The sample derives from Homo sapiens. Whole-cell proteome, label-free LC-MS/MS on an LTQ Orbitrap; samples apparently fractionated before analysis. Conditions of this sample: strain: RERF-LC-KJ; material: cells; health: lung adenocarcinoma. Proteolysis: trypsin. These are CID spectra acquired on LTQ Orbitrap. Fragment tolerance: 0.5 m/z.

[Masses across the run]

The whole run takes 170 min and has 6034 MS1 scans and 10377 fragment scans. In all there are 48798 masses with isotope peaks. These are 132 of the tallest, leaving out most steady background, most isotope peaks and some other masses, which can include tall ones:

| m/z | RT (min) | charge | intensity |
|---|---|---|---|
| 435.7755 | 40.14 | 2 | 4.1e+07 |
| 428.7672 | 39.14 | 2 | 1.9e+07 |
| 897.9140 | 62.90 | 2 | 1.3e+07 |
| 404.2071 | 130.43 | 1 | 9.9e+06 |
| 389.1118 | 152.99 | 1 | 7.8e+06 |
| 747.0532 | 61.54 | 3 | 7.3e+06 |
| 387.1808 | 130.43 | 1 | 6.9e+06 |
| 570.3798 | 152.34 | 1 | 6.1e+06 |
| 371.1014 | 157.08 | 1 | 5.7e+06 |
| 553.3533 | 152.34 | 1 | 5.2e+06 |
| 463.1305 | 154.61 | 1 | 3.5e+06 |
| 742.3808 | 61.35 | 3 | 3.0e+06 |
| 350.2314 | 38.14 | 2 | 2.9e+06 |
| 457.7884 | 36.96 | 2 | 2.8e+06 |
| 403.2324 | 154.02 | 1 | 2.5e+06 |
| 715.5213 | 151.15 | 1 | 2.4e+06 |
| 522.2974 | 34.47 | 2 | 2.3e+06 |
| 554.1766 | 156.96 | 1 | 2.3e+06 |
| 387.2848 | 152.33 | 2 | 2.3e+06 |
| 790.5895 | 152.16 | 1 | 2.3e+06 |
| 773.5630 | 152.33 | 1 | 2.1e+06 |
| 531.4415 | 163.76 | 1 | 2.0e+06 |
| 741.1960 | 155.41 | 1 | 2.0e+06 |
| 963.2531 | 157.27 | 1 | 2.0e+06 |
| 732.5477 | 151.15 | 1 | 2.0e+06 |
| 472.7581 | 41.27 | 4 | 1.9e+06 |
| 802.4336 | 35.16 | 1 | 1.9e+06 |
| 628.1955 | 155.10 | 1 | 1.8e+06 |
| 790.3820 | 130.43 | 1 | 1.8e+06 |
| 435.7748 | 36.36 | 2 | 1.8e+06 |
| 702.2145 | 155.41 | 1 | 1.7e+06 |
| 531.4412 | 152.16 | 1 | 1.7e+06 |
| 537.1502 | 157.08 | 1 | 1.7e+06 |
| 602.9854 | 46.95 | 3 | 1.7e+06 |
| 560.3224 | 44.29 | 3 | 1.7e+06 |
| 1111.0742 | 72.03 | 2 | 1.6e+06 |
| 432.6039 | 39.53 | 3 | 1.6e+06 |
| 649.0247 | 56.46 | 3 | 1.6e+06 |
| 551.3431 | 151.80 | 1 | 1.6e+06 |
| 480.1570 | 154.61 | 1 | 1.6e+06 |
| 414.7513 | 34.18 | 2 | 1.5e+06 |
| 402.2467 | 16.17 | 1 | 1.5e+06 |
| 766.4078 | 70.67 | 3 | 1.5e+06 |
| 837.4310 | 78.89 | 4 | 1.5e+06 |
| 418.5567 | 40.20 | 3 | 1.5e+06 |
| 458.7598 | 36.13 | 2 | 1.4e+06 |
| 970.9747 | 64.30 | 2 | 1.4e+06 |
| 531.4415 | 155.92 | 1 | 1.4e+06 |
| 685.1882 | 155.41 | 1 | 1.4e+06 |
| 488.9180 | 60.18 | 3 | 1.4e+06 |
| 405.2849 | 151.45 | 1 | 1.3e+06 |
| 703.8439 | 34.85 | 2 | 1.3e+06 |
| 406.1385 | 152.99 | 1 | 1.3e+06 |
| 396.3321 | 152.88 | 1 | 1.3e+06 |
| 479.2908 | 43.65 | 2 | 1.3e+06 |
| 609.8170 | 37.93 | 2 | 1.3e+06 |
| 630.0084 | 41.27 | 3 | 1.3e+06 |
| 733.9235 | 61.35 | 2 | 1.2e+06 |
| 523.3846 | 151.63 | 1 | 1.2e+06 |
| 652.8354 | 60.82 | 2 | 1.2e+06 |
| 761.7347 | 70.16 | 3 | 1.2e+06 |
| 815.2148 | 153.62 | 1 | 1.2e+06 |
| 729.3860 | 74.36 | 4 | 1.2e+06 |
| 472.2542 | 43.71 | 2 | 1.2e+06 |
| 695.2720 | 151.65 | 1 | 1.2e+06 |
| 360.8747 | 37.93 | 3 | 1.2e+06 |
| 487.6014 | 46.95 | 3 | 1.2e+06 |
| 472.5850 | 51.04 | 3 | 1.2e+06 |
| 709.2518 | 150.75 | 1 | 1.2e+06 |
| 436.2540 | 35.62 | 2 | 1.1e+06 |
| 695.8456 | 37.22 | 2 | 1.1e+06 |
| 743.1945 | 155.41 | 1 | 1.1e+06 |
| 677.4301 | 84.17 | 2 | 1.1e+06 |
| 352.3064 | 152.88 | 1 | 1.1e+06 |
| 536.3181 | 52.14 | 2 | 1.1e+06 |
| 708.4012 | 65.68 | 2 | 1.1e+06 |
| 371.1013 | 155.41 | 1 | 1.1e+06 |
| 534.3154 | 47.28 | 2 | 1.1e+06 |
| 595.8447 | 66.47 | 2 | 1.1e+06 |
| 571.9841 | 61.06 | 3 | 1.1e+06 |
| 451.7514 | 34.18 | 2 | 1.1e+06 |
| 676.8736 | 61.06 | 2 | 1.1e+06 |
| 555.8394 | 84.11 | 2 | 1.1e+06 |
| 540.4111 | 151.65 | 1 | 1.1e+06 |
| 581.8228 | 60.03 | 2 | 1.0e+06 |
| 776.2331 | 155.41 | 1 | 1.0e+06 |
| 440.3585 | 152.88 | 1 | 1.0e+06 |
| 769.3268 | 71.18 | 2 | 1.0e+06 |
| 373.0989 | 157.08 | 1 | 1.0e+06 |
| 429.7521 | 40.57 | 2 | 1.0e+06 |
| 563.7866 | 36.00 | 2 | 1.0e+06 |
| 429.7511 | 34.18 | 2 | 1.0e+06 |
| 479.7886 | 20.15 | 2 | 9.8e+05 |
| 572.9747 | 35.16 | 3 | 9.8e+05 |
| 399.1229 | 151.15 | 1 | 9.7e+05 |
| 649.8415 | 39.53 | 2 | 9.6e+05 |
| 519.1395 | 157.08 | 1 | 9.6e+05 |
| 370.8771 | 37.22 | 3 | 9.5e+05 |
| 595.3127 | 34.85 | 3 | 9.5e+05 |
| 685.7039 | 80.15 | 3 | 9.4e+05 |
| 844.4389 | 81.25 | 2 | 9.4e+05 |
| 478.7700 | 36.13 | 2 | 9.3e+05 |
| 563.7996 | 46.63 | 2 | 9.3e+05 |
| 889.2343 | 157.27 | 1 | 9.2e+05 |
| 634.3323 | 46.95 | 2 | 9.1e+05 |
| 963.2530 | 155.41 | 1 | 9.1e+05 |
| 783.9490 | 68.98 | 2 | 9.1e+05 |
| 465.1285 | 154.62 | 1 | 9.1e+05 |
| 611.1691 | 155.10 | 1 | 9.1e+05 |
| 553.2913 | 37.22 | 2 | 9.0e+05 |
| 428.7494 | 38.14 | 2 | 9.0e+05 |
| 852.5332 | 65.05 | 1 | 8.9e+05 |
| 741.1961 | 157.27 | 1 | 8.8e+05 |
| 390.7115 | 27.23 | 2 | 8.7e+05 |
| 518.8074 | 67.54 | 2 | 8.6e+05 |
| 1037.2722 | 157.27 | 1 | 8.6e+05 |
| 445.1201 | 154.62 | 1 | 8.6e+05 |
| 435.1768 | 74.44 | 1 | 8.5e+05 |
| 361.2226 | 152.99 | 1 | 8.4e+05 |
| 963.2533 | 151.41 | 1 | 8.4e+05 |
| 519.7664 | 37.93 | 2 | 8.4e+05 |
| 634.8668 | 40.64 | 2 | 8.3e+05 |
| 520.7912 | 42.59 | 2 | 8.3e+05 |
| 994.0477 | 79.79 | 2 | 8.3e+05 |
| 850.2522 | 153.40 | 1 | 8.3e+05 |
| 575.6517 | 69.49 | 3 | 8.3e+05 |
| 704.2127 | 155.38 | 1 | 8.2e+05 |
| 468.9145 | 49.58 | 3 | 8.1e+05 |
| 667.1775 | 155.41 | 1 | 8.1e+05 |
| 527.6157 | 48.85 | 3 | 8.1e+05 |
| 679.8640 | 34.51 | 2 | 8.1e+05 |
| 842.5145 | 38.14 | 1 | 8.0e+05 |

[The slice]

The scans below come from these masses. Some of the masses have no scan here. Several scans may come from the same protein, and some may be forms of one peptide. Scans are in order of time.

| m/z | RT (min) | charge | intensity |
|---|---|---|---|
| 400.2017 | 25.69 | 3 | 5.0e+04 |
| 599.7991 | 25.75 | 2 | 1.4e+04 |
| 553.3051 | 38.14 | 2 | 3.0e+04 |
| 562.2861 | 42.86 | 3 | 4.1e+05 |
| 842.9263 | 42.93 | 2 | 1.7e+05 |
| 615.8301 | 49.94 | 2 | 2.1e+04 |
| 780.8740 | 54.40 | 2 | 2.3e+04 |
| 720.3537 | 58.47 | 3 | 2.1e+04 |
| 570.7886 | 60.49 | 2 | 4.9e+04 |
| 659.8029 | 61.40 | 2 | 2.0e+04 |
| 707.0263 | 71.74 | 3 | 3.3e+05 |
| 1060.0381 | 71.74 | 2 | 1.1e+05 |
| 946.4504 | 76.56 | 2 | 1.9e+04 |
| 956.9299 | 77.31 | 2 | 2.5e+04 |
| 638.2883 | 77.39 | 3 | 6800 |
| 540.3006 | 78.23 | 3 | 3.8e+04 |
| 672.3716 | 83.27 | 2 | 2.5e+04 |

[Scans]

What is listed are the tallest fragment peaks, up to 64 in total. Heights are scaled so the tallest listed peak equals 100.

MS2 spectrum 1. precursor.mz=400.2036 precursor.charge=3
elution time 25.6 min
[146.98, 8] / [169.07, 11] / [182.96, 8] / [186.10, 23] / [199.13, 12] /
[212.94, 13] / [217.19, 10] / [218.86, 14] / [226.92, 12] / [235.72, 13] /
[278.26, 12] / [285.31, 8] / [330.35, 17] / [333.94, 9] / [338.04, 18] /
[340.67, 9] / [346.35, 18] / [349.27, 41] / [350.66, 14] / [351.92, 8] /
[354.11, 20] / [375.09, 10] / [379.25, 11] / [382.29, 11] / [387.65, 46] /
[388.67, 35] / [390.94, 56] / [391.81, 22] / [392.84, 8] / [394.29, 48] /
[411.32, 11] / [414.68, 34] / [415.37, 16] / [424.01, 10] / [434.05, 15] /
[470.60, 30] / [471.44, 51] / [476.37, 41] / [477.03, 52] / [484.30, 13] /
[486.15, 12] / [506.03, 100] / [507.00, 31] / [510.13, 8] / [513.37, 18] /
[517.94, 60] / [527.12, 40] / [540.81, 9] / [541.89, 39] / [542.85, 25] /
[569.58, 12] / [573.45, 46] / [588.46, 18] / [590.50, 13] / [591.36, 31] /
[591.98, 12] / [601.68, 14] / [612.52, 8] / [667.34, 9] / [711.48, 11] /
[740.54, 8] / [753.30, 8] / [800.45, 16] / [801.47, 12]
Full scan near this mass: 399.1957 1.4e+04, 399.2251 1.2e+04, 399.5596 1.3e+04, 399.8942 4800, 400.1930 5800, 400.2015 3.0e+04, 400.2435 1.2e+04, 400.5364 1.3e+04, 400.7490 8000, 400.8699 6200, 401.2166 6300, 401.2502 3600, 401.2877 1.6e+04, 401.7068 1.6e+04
Rank 1: QELMQVHGEK
Confidence: 98%
Source protein: Golgin subfamily A member 3 (GOLGA3, Q08378)
Peak assignments: 517.94 (b9-H2O++), 471.44 (y8++), 394.29 (precursor-H2O+++), 349.27 (y6++), 527.12 (b9++), 414.68 (y7++), 354.11 (b3-NH3+), 434.05 (b7++), 235.72 (y4++), 484.30 (b4-H2O+), 146.98 (y1+), 285.31 (y5++)

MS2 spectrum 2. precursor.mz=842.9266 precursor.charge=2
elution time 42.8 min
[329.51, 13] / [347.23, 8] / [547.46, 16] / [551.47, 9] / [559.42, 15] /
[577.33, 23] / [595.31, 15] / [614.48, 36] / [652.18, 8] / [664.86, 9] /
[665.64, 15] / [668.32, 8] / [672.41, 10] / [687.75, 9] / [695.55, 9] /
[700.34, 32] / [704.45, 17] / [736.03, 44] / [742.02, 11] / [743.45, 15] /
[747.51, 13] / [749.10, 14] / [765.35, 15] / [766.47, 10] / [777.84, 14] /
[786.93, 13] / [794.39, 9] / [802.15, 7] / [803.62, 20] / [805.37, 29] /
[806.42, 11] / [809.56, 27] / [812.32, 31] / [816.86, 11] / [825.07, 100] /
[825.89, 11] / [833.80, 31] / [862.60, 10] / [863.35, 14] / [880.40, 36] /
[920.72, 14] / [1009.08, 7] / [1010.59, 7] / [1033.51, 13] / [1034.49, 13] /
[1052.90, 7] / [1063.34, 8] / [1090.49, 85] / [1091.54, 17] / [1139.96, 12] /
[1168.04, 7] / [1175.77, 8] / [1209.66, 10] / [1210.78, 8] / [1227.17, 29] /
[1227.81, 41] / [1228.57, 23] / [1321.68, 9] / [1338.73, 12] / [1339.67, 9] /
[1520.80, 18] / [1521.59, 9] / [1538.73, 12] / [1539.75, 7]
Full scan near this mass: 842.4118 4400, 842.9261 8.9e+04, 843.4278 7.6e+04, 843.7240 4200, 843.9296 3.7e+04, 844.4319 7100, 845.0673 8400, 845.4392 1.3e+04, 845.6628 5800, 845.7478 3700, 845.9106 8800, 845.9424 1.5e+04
Rank 1: LTAATHGLDEEAESLK
Confidence: 99%
Source protein: Coatomer subunit alpha (COPA, P53621)
Peak assignments: 1090.49 (y10+), 736.03 (y14++), 614.48 (y11++), 880.40 (b9+), 700.34 (y13++), 833.80 (precursor-H2O++), 805.37 (y7+), 577.33 (b6-H2O+), 1091.54 (y10+ M+1), 595.31 (b6+), 765.35 (b8+), 1033.51 (y9+), 1338.73 (b13+), 1538.73 (b15+), 806.42 (y7+ M+1), 766.47 (b8+ M+1), 1339.67 (b13+ M+1), 664.86 (y12++), 347.23 (y3+), 652.18 (b7+), 1539.75 (b15+ M+1)

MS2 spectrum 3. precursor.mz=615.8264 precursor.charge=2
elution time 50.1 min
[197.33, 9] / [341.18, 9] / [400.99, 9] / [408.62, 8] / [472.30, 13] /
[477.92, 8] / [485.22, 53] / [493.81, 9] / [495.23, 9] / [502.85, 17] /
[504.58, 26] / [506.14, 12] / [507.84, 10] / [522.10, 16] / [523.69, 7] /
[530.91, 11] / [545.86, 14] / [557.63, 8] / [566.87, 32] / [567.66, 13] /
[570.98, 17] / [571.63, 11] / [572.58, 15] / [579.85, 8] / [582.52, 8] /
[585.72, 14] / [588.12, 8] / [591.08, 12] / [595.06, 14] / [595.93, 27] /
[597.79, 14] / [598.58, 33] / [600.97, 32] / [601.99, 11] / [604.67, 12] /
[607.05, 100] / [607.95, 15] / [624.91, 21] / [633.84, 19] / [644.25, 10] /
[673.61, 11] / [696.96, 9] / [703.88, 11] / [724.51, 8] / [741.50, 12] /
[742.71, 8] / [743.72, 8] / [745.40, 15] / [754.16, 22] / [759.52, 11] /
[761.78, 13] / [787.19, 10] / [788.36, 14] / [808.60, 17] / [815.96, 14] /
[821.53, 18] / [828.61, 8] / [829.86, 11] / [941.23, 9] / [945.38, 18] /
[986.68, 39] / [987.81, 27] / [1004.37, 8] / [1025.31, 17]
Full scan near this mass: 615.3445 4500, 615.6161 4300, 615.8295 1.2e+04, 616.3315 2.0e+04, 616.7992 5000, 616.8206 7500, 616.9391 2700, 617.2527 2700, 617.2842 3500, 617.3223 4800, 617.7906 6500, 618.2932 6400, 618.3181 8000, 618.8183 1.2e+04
Rank 1: IMGTSPLQIDR
Confidence: 40%
Alternatives: N(deam)KMPSLSPIDK (confidence 5%); none of these (confidence 55%)
Different peptides fit this precursor.
Source protein: Carbamoyl-phosphate synthase [ammonia], mitochondrial (CPS1, P31327), if the peptide is right
Peak assignments, assuming the first: 607.05 (precursor-H2O++), 986.68 (y9+), 987.81 (y9+ M+1), 472.30 (b5-H2O+), 741.50 (y6+), 644.25 (y5+), 493.81 (y9++), 828.61 (y7+ or b8+)

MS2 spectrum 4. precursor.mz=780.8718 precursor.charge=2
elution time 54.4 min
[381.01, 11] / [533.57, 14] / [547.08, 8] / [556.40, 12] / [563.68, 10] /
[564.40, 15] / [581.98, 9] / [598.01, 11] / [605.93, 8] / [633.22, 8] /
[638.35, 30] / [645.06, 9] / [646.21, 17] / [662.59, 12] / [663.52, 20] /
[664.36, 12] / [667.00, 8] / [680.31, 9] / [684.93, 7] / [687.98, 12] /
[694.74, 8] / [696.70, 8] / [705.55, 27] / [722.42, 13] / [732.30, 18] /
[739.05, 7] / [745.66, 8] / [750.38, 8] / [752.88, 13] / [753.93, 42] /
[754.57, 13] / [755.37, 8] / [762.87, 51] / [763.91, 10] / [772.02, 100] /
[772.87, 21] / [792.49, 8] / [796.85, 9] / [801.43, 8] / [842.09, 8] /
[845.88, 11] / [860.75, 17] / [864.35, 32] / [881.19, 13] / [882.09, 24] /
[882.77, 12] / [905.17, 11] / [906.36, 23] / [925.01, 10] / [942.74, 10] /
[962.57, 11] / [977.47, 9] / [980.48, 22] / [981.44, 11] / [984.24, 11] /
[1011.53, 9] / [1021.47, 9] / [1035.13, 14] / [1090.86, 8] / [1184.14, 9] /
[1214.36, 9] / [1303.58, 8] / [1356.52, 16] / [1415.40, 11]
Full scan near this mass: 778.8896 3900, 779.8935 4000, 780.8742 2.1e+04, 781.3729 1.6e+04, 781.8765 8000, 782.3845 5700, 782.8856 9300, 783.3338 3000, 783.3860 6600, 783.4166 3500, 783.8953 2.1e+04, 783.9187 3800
Rank 1: QMSSFVQN(deam)GSTFVK
Confidence: 55%
Alternatives: QMSSFVQ(deam)NGSTFVK (confidence 25%); none of these (confidence 20%)
Same sequence; the site is what is uncertain.
Source protein: Glycogen debranching enzyme (AGL, P35573), if the peptide is right
Peak assignments, assuming the first: 772.02 (precursor-H2O++), 864.35 (y8-NH3+), 638.35 (y6+), 906.36 (b8-NH3+), 980.48 (y9+ or b9+), 881.19 (y8+), 962.57 (y9-H2O+ or b9-H2O+), 1214.36 (y11+), 680.31 (b6+)

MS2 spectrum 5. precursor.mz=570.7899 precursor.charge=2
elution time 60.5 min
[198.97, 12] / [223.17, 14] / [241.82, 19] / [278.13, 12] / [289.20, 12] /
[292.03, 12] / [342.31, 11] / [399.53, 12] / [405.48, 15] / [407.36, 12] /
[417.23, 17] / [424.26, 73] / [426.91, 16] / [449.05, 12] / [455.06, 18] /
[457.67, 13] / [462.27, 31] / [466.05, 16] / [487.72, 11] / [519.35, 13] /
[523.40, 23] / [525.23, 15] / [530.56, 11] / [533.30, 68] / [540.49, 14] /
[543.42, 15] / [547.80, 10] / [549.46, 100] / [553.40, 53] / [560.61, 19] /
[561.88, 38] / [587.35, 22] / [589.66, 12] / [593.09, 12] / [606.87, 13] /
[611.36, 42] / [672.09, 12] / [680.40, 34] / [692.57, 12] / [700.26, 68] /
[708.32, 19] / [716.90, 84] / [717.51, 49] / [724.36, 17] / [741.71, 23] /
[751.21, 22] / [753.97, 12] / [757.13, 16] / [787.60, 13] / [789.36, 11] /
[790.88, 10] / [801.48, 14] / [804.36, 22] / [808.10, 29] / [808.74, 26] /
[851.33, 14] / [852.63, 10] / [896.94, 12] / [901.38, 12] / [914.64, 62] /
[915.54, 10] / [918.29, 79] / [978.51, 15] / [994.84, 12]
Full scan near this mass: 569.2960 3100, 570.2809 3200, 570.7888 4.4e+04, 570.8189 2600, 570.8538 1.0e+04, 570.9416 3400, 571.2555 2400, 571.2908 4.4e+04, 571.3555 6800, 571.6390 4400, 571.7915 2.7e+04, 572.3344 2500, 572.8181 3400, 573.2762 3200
Rank 1: LLYNNVSNFG
Confidence: 99%
Source protein: Clathrin heavy chain 1 (CLTC, Q00610)
Peak assignments: 918.29 (b8+), 424.26 (y4+), 914.64 (y8+), 717.51 (b6+), 561.88 (precursor-H2O++), 523.40 (y5+), 804.36 (b7+), 751.21 (y7+), 223.17 (y2+), 901.38 (b8-NH3+), 915.54 (y8+ M+1)

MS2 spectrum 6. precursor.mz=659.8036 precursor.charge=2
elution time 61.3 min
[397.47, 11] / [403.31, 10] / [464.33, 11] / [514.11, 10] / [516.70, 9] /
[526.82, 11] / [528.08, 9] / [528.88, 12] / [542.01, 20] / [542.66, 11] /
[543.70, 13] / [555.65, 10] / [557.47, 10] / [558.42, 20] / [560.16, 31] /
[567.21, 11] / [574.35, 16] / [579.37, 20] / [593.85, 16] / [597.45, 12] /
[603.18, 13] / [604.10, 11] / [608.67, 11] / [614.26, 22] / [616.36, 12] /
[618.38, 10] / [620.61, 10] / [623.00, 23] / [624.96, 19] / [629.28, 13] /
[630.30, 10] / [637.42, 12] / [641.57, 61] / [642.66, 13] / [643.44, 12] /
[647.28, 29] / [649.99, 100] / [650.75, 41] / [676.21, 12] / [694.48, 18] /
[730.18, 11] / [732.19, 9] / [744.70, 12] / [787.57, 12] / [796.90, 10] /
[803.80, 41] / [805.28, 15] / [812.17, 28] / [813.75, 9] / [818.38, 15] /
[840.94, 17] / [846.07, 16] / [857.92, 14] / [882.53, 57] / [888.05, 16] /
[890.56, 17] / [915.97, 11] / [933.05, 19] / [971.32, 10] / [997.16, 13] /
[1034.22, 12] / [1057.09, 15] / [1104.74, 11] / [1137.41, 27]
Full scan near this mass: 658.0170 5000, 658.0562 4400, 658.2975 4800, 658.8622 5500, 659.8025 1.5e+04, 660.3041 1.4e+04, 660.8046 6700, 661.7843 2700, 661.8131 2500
Rank 1: IFSGPSSEQFGY
Confidence: 80%
Alternatives: none of these (confidence 20%)
Source protein: Integrin alpha-2 (ITGA2, P17301), if the peptide is right
Peak assignments: 1137.41 (b11+), 805.28 (b8+), 676.21 (b7+), 730.18 (y6+), 971.32 (y9+), 514.11 (y4+)

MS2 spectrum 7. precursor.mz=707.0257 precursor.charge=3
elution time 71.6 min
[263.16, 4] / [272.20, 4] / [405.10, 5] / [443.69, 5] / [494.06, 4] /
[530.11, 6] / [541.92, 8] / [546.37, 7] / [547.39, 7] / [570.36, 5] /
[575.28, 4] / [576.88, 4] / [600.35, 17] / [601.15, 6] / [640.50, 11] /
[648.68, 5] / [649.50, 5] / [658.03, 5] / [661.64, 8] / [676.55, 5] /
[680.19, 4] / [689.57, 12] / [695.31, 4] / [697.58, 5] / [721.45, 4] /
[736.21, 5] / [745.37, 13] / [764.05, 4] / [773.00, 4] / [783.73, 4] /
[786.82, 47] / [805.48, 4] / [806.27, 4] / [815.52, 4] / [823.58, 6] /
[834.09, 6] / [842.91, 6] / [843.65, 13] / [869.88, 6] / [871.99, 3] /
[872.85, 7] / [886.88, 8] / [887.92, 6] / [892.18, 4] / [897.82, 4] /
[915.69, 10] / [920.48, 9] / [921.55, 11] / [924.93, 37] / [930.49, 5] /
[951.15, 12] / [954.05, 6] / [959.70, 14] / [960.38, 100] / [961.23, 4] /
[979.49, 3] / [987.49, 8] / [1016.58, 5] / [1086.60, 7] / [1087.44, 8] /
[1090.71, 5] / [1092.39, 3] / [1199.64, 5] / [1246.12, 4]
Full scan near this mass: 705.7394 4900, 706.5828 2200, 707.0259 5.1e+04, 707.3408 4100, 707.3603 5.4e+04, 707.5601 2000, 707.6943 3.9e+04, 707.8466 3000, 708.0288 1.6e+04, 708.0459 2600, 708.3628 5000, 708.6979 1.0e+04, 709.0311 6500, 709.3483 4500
Compared with scan 2, the neutral mass is about 434.22 Da heavier. Recurring here: that scan's y7+ and y10+. Shifted by that mass: scan 2's b7+ to 1086.60 (b11+ here), b8+ to 1199.64 (b12+ here).
Rank 1: SLAYLTAATHGLDEEAESLK
Confidence: 99%
Source protein: Coatomer subunit alpha (COPA, P53621)
Peak assignments: 960.38 (y18++), 786.82 (b15++ or y15++), 924.93 (y17++), 600.35 (b12++), 951.15 (y18-H2O++), 921.55 (b18-H2O++), 640.50 (y18+++), 915.69 (y17-H2O++), 920.48 (y8+), 886.88 (b17++), 547.39 (y5+), 1086.60 (b11+), 1199.64 (b12+), 930.49 (b18++), 1090.71 (y10+), 676.55 (y6+), 658.03 (b13++), 805.48 (y7+), 272.20 (b3+)

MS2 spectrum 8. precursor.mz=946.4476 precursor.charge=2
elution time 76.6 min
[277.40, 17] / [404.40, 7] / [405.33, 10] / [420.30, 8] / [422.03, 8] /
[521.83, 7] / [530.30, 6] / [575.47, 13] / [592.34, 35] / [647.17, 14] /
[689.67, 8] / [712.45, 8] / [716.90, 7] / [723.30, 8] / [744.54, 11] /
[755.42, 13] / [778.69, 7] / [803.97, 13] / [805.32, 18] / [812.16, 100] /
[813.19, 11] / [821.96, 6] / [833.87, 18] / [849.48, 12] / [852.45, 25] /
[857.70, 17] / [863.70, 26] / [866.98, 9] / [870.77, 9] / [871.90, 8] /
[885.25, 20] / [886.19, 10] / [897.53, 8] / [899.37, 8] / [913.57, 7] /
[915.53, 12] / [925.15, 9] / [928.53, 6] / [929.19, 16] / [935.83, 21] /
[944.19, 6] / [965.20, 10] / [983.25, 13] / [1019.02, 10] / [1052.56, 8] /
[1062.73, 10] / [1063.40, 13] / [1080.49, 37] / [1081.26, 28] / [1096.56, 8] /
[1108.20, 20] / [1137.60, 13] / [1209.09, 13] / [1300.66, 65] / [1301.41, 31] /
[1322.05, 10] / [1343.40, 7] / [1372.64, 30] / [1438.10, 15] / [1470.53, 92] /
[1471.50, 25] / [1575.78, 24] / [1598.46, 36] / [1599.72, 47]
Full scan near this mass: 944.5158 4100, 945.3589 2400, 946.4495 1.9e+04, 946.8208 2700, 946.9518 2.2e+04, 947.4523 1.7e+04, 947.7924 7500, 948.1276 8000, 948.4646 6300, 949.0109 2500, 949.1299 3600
Rank 1: IFSGPSSEQFGYAVQQF
Confidence: 90%
Source protein: Integrin alpha-2 (ITGA2, P17301)
Peak assignments: 812.16 (y7+), 1470.53 (b14+), 1300.66 (b12+), 1080.49 (b10+), 1598.46 (b15+), 592.34 (y5+), 1471.50 (b14+ M+1), 805.32 (b8+), 1137.60 (b11+), 1063.40 (b10-NH3+), 755.42 (y6+), 813.19 (y7+ M+1), 405.33 (b4+), 422.03 (y3+)

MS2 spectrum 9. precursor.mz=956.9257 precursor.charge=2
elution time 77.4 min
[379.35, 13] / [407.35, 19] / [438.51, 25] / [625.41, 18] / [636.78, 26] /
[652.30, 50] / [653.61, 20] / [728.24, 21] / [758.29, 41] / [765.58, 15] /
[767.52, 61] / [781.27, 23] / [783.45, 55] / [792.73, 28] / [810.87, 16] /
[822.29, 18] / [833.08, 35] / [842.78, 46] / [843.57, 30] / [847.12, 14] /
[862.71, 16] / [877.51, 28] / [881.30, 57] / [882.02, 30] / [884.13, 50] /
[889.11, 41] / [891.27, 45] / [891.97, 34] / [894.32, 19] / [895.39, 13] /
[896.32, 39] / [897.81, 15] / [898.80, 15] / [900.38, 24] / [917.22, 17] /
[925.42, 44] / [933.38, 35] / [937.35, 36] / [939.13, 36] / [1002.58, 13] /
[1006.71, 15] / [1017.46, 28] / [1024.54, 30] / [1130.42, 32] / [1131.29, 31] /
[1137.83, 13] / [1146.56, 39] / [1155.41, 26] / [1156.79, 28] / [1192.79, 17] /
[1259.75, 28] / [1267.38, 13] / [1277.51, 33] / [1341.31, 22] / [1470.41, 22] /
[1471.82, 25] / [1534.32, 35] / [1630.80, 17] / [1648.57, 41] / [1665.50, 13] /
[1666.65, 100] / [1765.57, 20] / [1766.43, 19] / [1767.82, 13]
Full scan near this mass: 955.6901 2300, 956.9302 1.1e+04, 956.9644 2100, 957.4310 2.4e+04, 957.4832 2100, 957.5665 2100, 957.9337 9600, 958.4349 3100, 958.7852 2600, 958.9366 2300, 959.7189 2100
Rank 1: AAQTAEDAMQIM(ox)EQMTK
Confidence: 90%
Alternatives: AAQTAEDAMQIMEQM(ox)TK (confidence 5%)
Same sequence; the site is what is uncertain.
Source protein: CAP-Gly domain-containing linker protein 1 (CLIP1, P30622)
Peak assignments, assuming the first: 783.45 (y6+), 758.29 (b8+), 889.11 (b9+), 896.32 (y7+), 1277.51 (b12+), 1130.42 (b11+), 1024.54 (y8+), 1017.46 (b10+), 1155.41 (y9+), 1470.41 (y12+), 1341.31 (y11+), 822.29 (y14++), 379.35 (y3+), 1665.50 (b15+)

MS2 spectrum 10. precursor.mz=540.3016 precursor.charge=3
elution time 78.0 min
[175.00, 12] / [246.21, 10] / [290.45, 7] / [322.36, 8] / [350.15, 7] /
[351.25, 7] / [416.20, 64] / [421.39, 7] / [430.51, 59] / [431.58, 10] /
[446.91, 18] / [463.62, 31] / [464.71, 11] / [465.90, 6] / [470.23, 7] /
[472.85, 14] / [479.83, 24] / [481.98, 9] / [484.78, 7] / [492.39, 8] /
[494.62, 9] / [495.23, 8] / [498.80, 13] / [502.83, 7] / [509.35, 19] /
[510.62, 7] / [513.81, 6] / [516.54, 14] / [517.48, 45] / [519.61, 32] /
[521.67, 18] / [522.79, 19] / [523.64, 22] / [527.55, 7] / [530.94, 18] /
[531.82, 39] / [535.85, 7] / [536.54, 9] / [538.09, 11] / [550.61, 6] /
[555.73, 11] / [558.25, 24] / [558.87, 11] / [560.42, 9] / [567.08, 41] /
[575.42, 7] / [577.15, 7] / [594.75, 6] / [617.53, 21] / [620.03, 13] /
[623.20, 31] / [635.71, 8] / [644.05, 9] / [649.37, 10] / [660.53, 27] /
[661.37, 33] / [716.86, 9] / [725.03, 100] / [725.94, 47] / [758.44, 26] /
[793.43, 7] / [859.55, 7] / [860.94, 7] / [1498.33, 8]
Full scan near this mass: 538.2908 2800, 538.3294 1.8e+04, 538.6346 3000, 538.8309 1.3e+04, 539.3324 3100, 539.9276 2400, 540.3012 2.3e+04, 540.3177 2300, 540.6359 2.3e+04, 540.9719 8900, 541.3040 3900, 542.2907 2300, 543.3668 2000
Rank 1: VAQFLTVTVDLEQR
Confidence: 45%
Alternatives: none of these (confidence 55%)
Source protein: Structural maintenance of chromosomes protein 5 (SMC5, Q8IY18), if the peptide is right
Peak assignments: 725.03 (y12++), 430.51 (y7++ or b8++), 660.53 (b6+ or y5+), 530.94 (y9++), 175.00 (y1+), 538.09 (b10++)

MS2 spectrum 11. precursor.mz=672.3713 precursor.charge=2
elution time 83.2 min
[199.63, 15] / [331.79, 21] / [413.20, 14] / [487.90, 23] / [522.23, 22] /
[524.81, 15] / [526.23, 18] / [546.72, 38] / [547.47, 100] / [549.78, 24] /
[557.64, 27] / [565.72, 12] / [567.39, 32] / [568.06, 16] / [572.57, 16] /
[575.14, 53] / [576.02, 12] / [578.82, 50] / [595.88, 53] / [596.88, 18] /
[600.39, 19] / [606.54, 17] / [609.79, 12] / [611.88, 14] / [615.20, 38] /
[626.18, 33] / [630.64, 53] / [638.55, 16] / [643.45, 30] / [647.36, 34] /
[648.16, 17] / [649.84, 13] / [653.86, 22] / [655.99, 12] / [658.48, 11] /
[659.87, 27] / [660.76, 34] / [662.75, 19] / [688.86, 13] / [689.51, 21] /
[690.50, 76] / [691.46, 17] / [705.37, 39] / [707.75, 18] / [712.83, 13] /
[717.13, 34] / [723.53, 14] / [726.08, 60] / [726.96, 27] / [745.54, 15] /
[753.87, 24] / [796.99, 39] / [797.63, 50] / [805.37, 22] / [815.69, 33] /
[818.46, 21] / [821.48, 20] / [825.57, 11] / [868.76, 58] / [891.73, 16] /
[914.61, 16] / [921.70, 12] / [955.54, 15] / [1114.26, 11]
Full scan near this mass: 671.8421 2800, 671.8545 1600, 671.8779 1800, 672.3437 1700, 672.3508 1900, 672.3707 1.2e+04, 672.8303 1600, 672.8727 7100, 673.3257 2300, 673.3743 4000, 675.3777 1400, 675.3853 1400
Rank 1: WLLLTGISAQQN
Confidence: 95%
Source protein: Clathrin heavy chain 1 (CLTC, Q00610)
Peak assignments: 547.47 (y5+), 797.63 (b7+), 818.46 (y8+), 526.23 (b4+), 914.61 (y9-NH3+), 955.54 (b9+), 413.20 (b3+)

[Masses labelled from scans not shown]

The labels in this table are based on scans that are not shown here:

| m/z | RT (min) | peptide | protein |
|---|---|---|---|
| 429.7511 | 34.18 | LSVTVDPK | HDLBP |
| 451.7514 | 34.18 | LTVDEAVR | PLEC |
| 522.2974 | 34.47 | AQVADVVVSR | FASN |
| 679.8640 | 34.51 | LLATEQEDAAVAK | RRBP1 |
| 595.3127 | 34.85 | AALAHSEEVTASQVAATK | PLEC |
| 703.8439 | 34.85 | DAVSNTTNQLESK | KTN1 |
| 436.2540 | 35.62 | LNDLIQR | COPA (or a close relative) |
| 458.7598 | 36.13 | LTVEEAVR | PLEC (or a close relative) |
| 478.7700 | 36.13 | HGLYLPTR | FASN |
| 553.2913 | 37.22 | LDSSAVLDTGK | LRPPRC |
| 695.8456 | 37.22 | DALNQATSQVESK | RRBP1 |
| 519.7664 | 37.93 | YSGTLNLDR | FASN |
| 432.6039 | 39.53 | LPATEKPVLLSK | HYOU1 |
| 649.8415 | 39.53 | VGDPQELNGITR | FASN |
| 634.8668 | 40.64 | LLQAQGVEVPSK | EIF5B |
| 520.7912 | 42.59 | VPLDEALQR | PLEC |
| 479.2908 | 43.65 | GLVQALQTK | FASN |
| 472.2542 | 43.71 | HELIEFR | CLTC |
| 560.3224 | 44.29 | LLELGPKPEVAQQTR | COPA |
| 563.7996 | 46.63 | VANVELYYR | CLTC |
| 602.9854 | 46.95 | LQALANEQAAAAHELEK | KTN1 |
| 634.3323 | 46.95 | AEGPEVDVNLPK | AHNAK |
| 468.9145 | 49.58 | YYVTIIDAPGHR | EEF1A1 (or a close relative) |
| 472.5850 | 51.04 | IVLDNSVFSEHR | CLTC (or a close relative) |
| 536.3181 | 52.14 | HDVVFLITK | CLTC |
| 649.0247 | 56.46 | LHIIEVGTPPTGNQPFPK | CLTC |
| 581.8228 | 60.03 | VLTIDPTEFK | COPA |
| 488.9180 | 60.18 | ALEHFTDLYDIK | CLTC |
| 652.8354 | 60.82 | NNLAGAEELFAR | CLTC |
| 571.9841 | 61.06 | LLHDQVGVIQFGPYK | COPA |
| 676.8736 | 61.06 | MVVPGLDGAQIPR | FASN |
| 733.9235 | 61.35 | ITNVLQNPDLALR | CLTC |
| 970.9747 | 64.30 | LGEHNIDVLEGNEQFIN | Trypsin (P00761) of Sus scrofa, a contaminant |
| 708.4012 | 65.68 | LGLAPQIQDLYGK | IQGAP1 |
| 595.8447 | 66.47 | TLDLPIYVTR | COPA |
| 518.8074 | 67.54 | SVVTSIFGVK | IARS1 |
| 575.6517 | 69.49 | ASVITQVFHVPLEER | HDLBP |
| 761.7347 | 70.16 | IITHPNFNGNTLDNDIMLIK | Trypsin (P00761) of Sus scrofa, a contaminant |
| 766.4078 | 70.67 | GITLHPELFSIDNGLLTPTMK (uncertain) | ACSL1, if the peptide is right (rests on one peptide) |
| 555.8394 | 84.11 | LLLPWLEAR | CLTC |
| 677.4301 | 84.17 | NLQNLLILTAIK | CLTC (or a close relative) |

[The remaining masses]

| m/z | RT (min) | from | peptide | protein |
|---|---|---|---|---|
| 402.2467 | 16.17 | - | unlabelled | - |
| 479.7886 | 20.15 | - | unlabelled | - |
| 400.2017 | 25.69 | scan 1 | QELMQVHGEK | GOLGA3 |
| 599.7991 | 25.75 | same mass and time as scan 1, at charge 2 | QELMQVHGEK | GOLGA3 |
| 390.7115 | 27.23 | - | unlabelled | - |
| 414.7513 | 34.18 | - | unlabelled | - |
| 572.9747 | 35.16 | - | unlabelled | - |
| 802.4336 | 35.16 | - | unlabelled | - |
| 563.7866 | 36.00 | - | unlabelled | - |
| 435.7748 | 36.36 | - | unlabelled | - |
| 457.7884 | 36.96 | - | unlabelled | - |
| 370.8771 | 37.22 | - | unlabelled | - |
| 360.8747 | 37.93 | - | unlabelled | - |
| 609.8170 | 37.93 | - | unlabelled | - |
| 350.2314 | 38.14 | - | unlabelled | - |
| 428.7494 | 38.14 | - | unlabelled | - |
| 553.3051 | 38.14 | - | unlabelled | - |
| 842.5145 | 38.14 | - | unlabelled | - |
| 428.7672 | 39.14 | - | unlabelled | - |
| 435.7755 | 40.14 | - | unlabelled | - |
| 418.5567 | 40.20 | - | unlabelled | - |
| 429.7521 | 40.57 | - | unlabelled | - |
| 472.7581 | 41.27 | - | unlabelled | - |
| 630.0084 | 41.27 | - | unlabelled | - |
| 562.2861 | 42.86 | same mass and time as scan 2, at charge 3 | LTAATHGLDEEAESLK | COPA |
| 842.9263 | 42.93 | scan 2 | LTAATHGLDEEAESLK | COPA |
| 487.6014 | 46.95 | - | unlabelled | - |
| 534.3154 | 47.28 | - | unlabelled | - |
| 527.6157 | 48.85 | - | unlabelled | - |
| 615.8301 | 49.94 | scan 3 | IMGTSPLQIDR (only a guess) | CPS1, if the peptide is right |
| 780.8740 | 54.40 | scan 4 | QMSSFVQN(deam)GSTFVK (uncertain) | AGL, if the peptide is right |
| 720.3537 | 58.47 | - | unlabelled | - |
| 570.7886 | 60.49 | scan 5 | LLYNNVSNFG | CLTC |
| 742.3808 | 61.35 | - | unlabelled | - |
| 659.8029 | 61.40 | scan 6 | IFSGPSSEQFGY (uncertain) | ITGA2, if the peptide is right |
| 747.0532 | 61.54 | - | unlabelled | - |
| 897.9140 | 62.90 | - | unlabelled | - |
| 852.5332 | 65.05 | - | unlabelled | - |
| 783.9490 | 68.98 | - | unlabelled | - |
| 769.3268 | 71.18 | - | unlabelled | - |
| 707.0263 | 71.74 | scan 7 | SLAYLTAATHGLDEEAESLK | COPA |
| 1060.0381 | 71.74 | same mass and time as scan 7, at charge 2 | SLAYLTAATHGLDEEAESLK | COPA |
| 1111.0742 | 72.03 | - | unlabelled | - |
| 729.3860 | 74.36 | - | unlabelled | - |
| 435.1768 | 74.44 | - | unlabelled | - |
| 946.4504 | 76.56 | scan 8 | IFSGPSSEQFGYAVQQF | ITGA2 |
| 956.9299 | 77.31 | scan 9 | AAQTAEDAMQIM(ox)EQMTK (site uncertain) | CLIP1 |
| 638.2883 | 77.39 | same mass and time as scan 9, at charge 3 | AAQTAEDAMQIM(ox)EQMTK (site uncertain) | CLIP1 |
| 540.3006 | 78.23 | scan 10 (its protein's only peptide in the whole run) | VAQFLTVTVDLEQR (only a guess) | SMC5, if the peptide is right (rests on one peptide) |
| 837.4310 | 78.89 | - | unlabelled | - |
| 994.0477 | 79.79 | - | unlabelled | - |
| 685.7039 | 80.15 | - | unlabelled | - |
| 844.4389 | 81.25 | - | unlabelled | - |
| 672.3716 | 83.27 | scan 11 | WLLLTGISAQQN | CLTC |
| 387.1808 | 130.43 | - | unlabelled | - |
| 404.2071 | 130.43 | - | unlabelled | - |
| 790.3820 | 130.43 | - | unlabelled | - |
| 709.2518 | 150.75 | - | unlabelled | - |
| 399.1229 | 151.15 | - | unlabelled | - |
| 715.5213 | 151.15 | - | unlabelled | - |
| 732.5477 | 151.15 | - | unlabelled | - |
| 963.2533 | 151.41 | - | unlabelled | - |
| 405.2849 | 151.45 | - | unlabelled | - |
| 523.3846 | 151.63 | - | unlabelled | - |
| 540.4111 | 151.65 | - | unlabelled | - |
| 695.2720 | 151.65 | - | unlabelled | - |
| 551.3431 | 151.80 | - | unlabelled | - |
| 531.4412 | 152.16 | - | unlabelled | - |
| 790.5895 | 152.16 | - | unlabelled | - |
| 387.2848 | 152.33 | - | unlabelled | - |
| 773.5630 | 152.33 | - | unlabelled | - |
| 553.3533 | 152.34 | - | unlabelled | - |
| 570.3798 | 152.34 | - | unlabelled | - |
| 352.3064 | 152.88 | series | likely an ethoxylated polymer, one of a series 44.026 Da apart in neutral mass | - |
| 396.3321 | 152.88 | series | likely an ethoxylated polymer, one of a series 44.026 Da apart in neutral mass | - |
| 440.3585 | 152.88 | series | likely an ethoxylated polymer, one of a series 44.026 Da apart in neutral mass | - |
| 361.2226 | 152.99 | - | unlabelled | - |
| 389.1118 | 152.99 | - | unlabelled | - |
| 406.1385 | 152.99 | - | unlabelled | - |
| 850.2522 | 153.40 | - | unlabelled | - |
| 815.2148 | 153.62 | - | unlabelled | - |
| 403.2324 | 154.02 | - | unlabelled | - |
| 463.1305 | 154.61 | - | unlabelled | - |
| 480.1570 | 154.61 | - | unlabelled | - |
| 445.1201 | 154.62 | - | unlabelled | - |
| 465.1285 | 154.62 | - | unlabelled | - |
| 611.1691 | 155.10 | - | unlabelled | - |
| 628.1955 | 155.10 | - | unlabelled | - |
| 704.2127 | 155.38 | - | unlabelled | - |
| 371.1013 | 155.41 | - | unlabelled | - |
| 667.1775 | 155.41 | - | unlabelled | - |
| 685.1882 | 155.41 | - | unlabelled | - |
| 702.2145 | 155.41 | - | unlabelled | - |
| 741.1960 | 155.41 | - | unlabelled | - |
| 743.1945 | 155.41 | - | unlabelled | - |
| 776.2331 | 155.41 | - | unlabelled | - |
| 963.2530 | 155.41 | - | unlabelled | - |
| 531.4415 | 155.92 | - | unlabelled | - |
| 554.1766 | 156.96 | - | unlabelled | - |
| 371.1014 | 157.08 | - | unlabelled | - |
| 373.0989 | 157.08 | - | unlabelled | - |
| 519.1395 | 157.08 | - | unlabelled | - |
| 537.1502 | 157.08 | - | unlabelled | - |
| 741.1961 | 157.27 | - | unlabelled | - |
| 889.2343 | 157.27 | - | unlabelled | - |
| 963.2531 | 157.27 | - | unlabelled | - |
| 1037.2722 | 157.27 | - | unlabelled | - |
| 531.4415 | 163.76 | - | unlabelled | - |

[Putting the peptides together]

- Scans 2 and 7: 2 peptides of Coatomer subunit alpha (COPA, P53621). These scans cover residues 756-775 of its 1224 residues.
- Scans 5 and 11: 2 peptides of Clathrin heavy chain 1 (CLTC, Q00610). These scans cover residues 164-175 and 1216-1225 of its 1675 residues.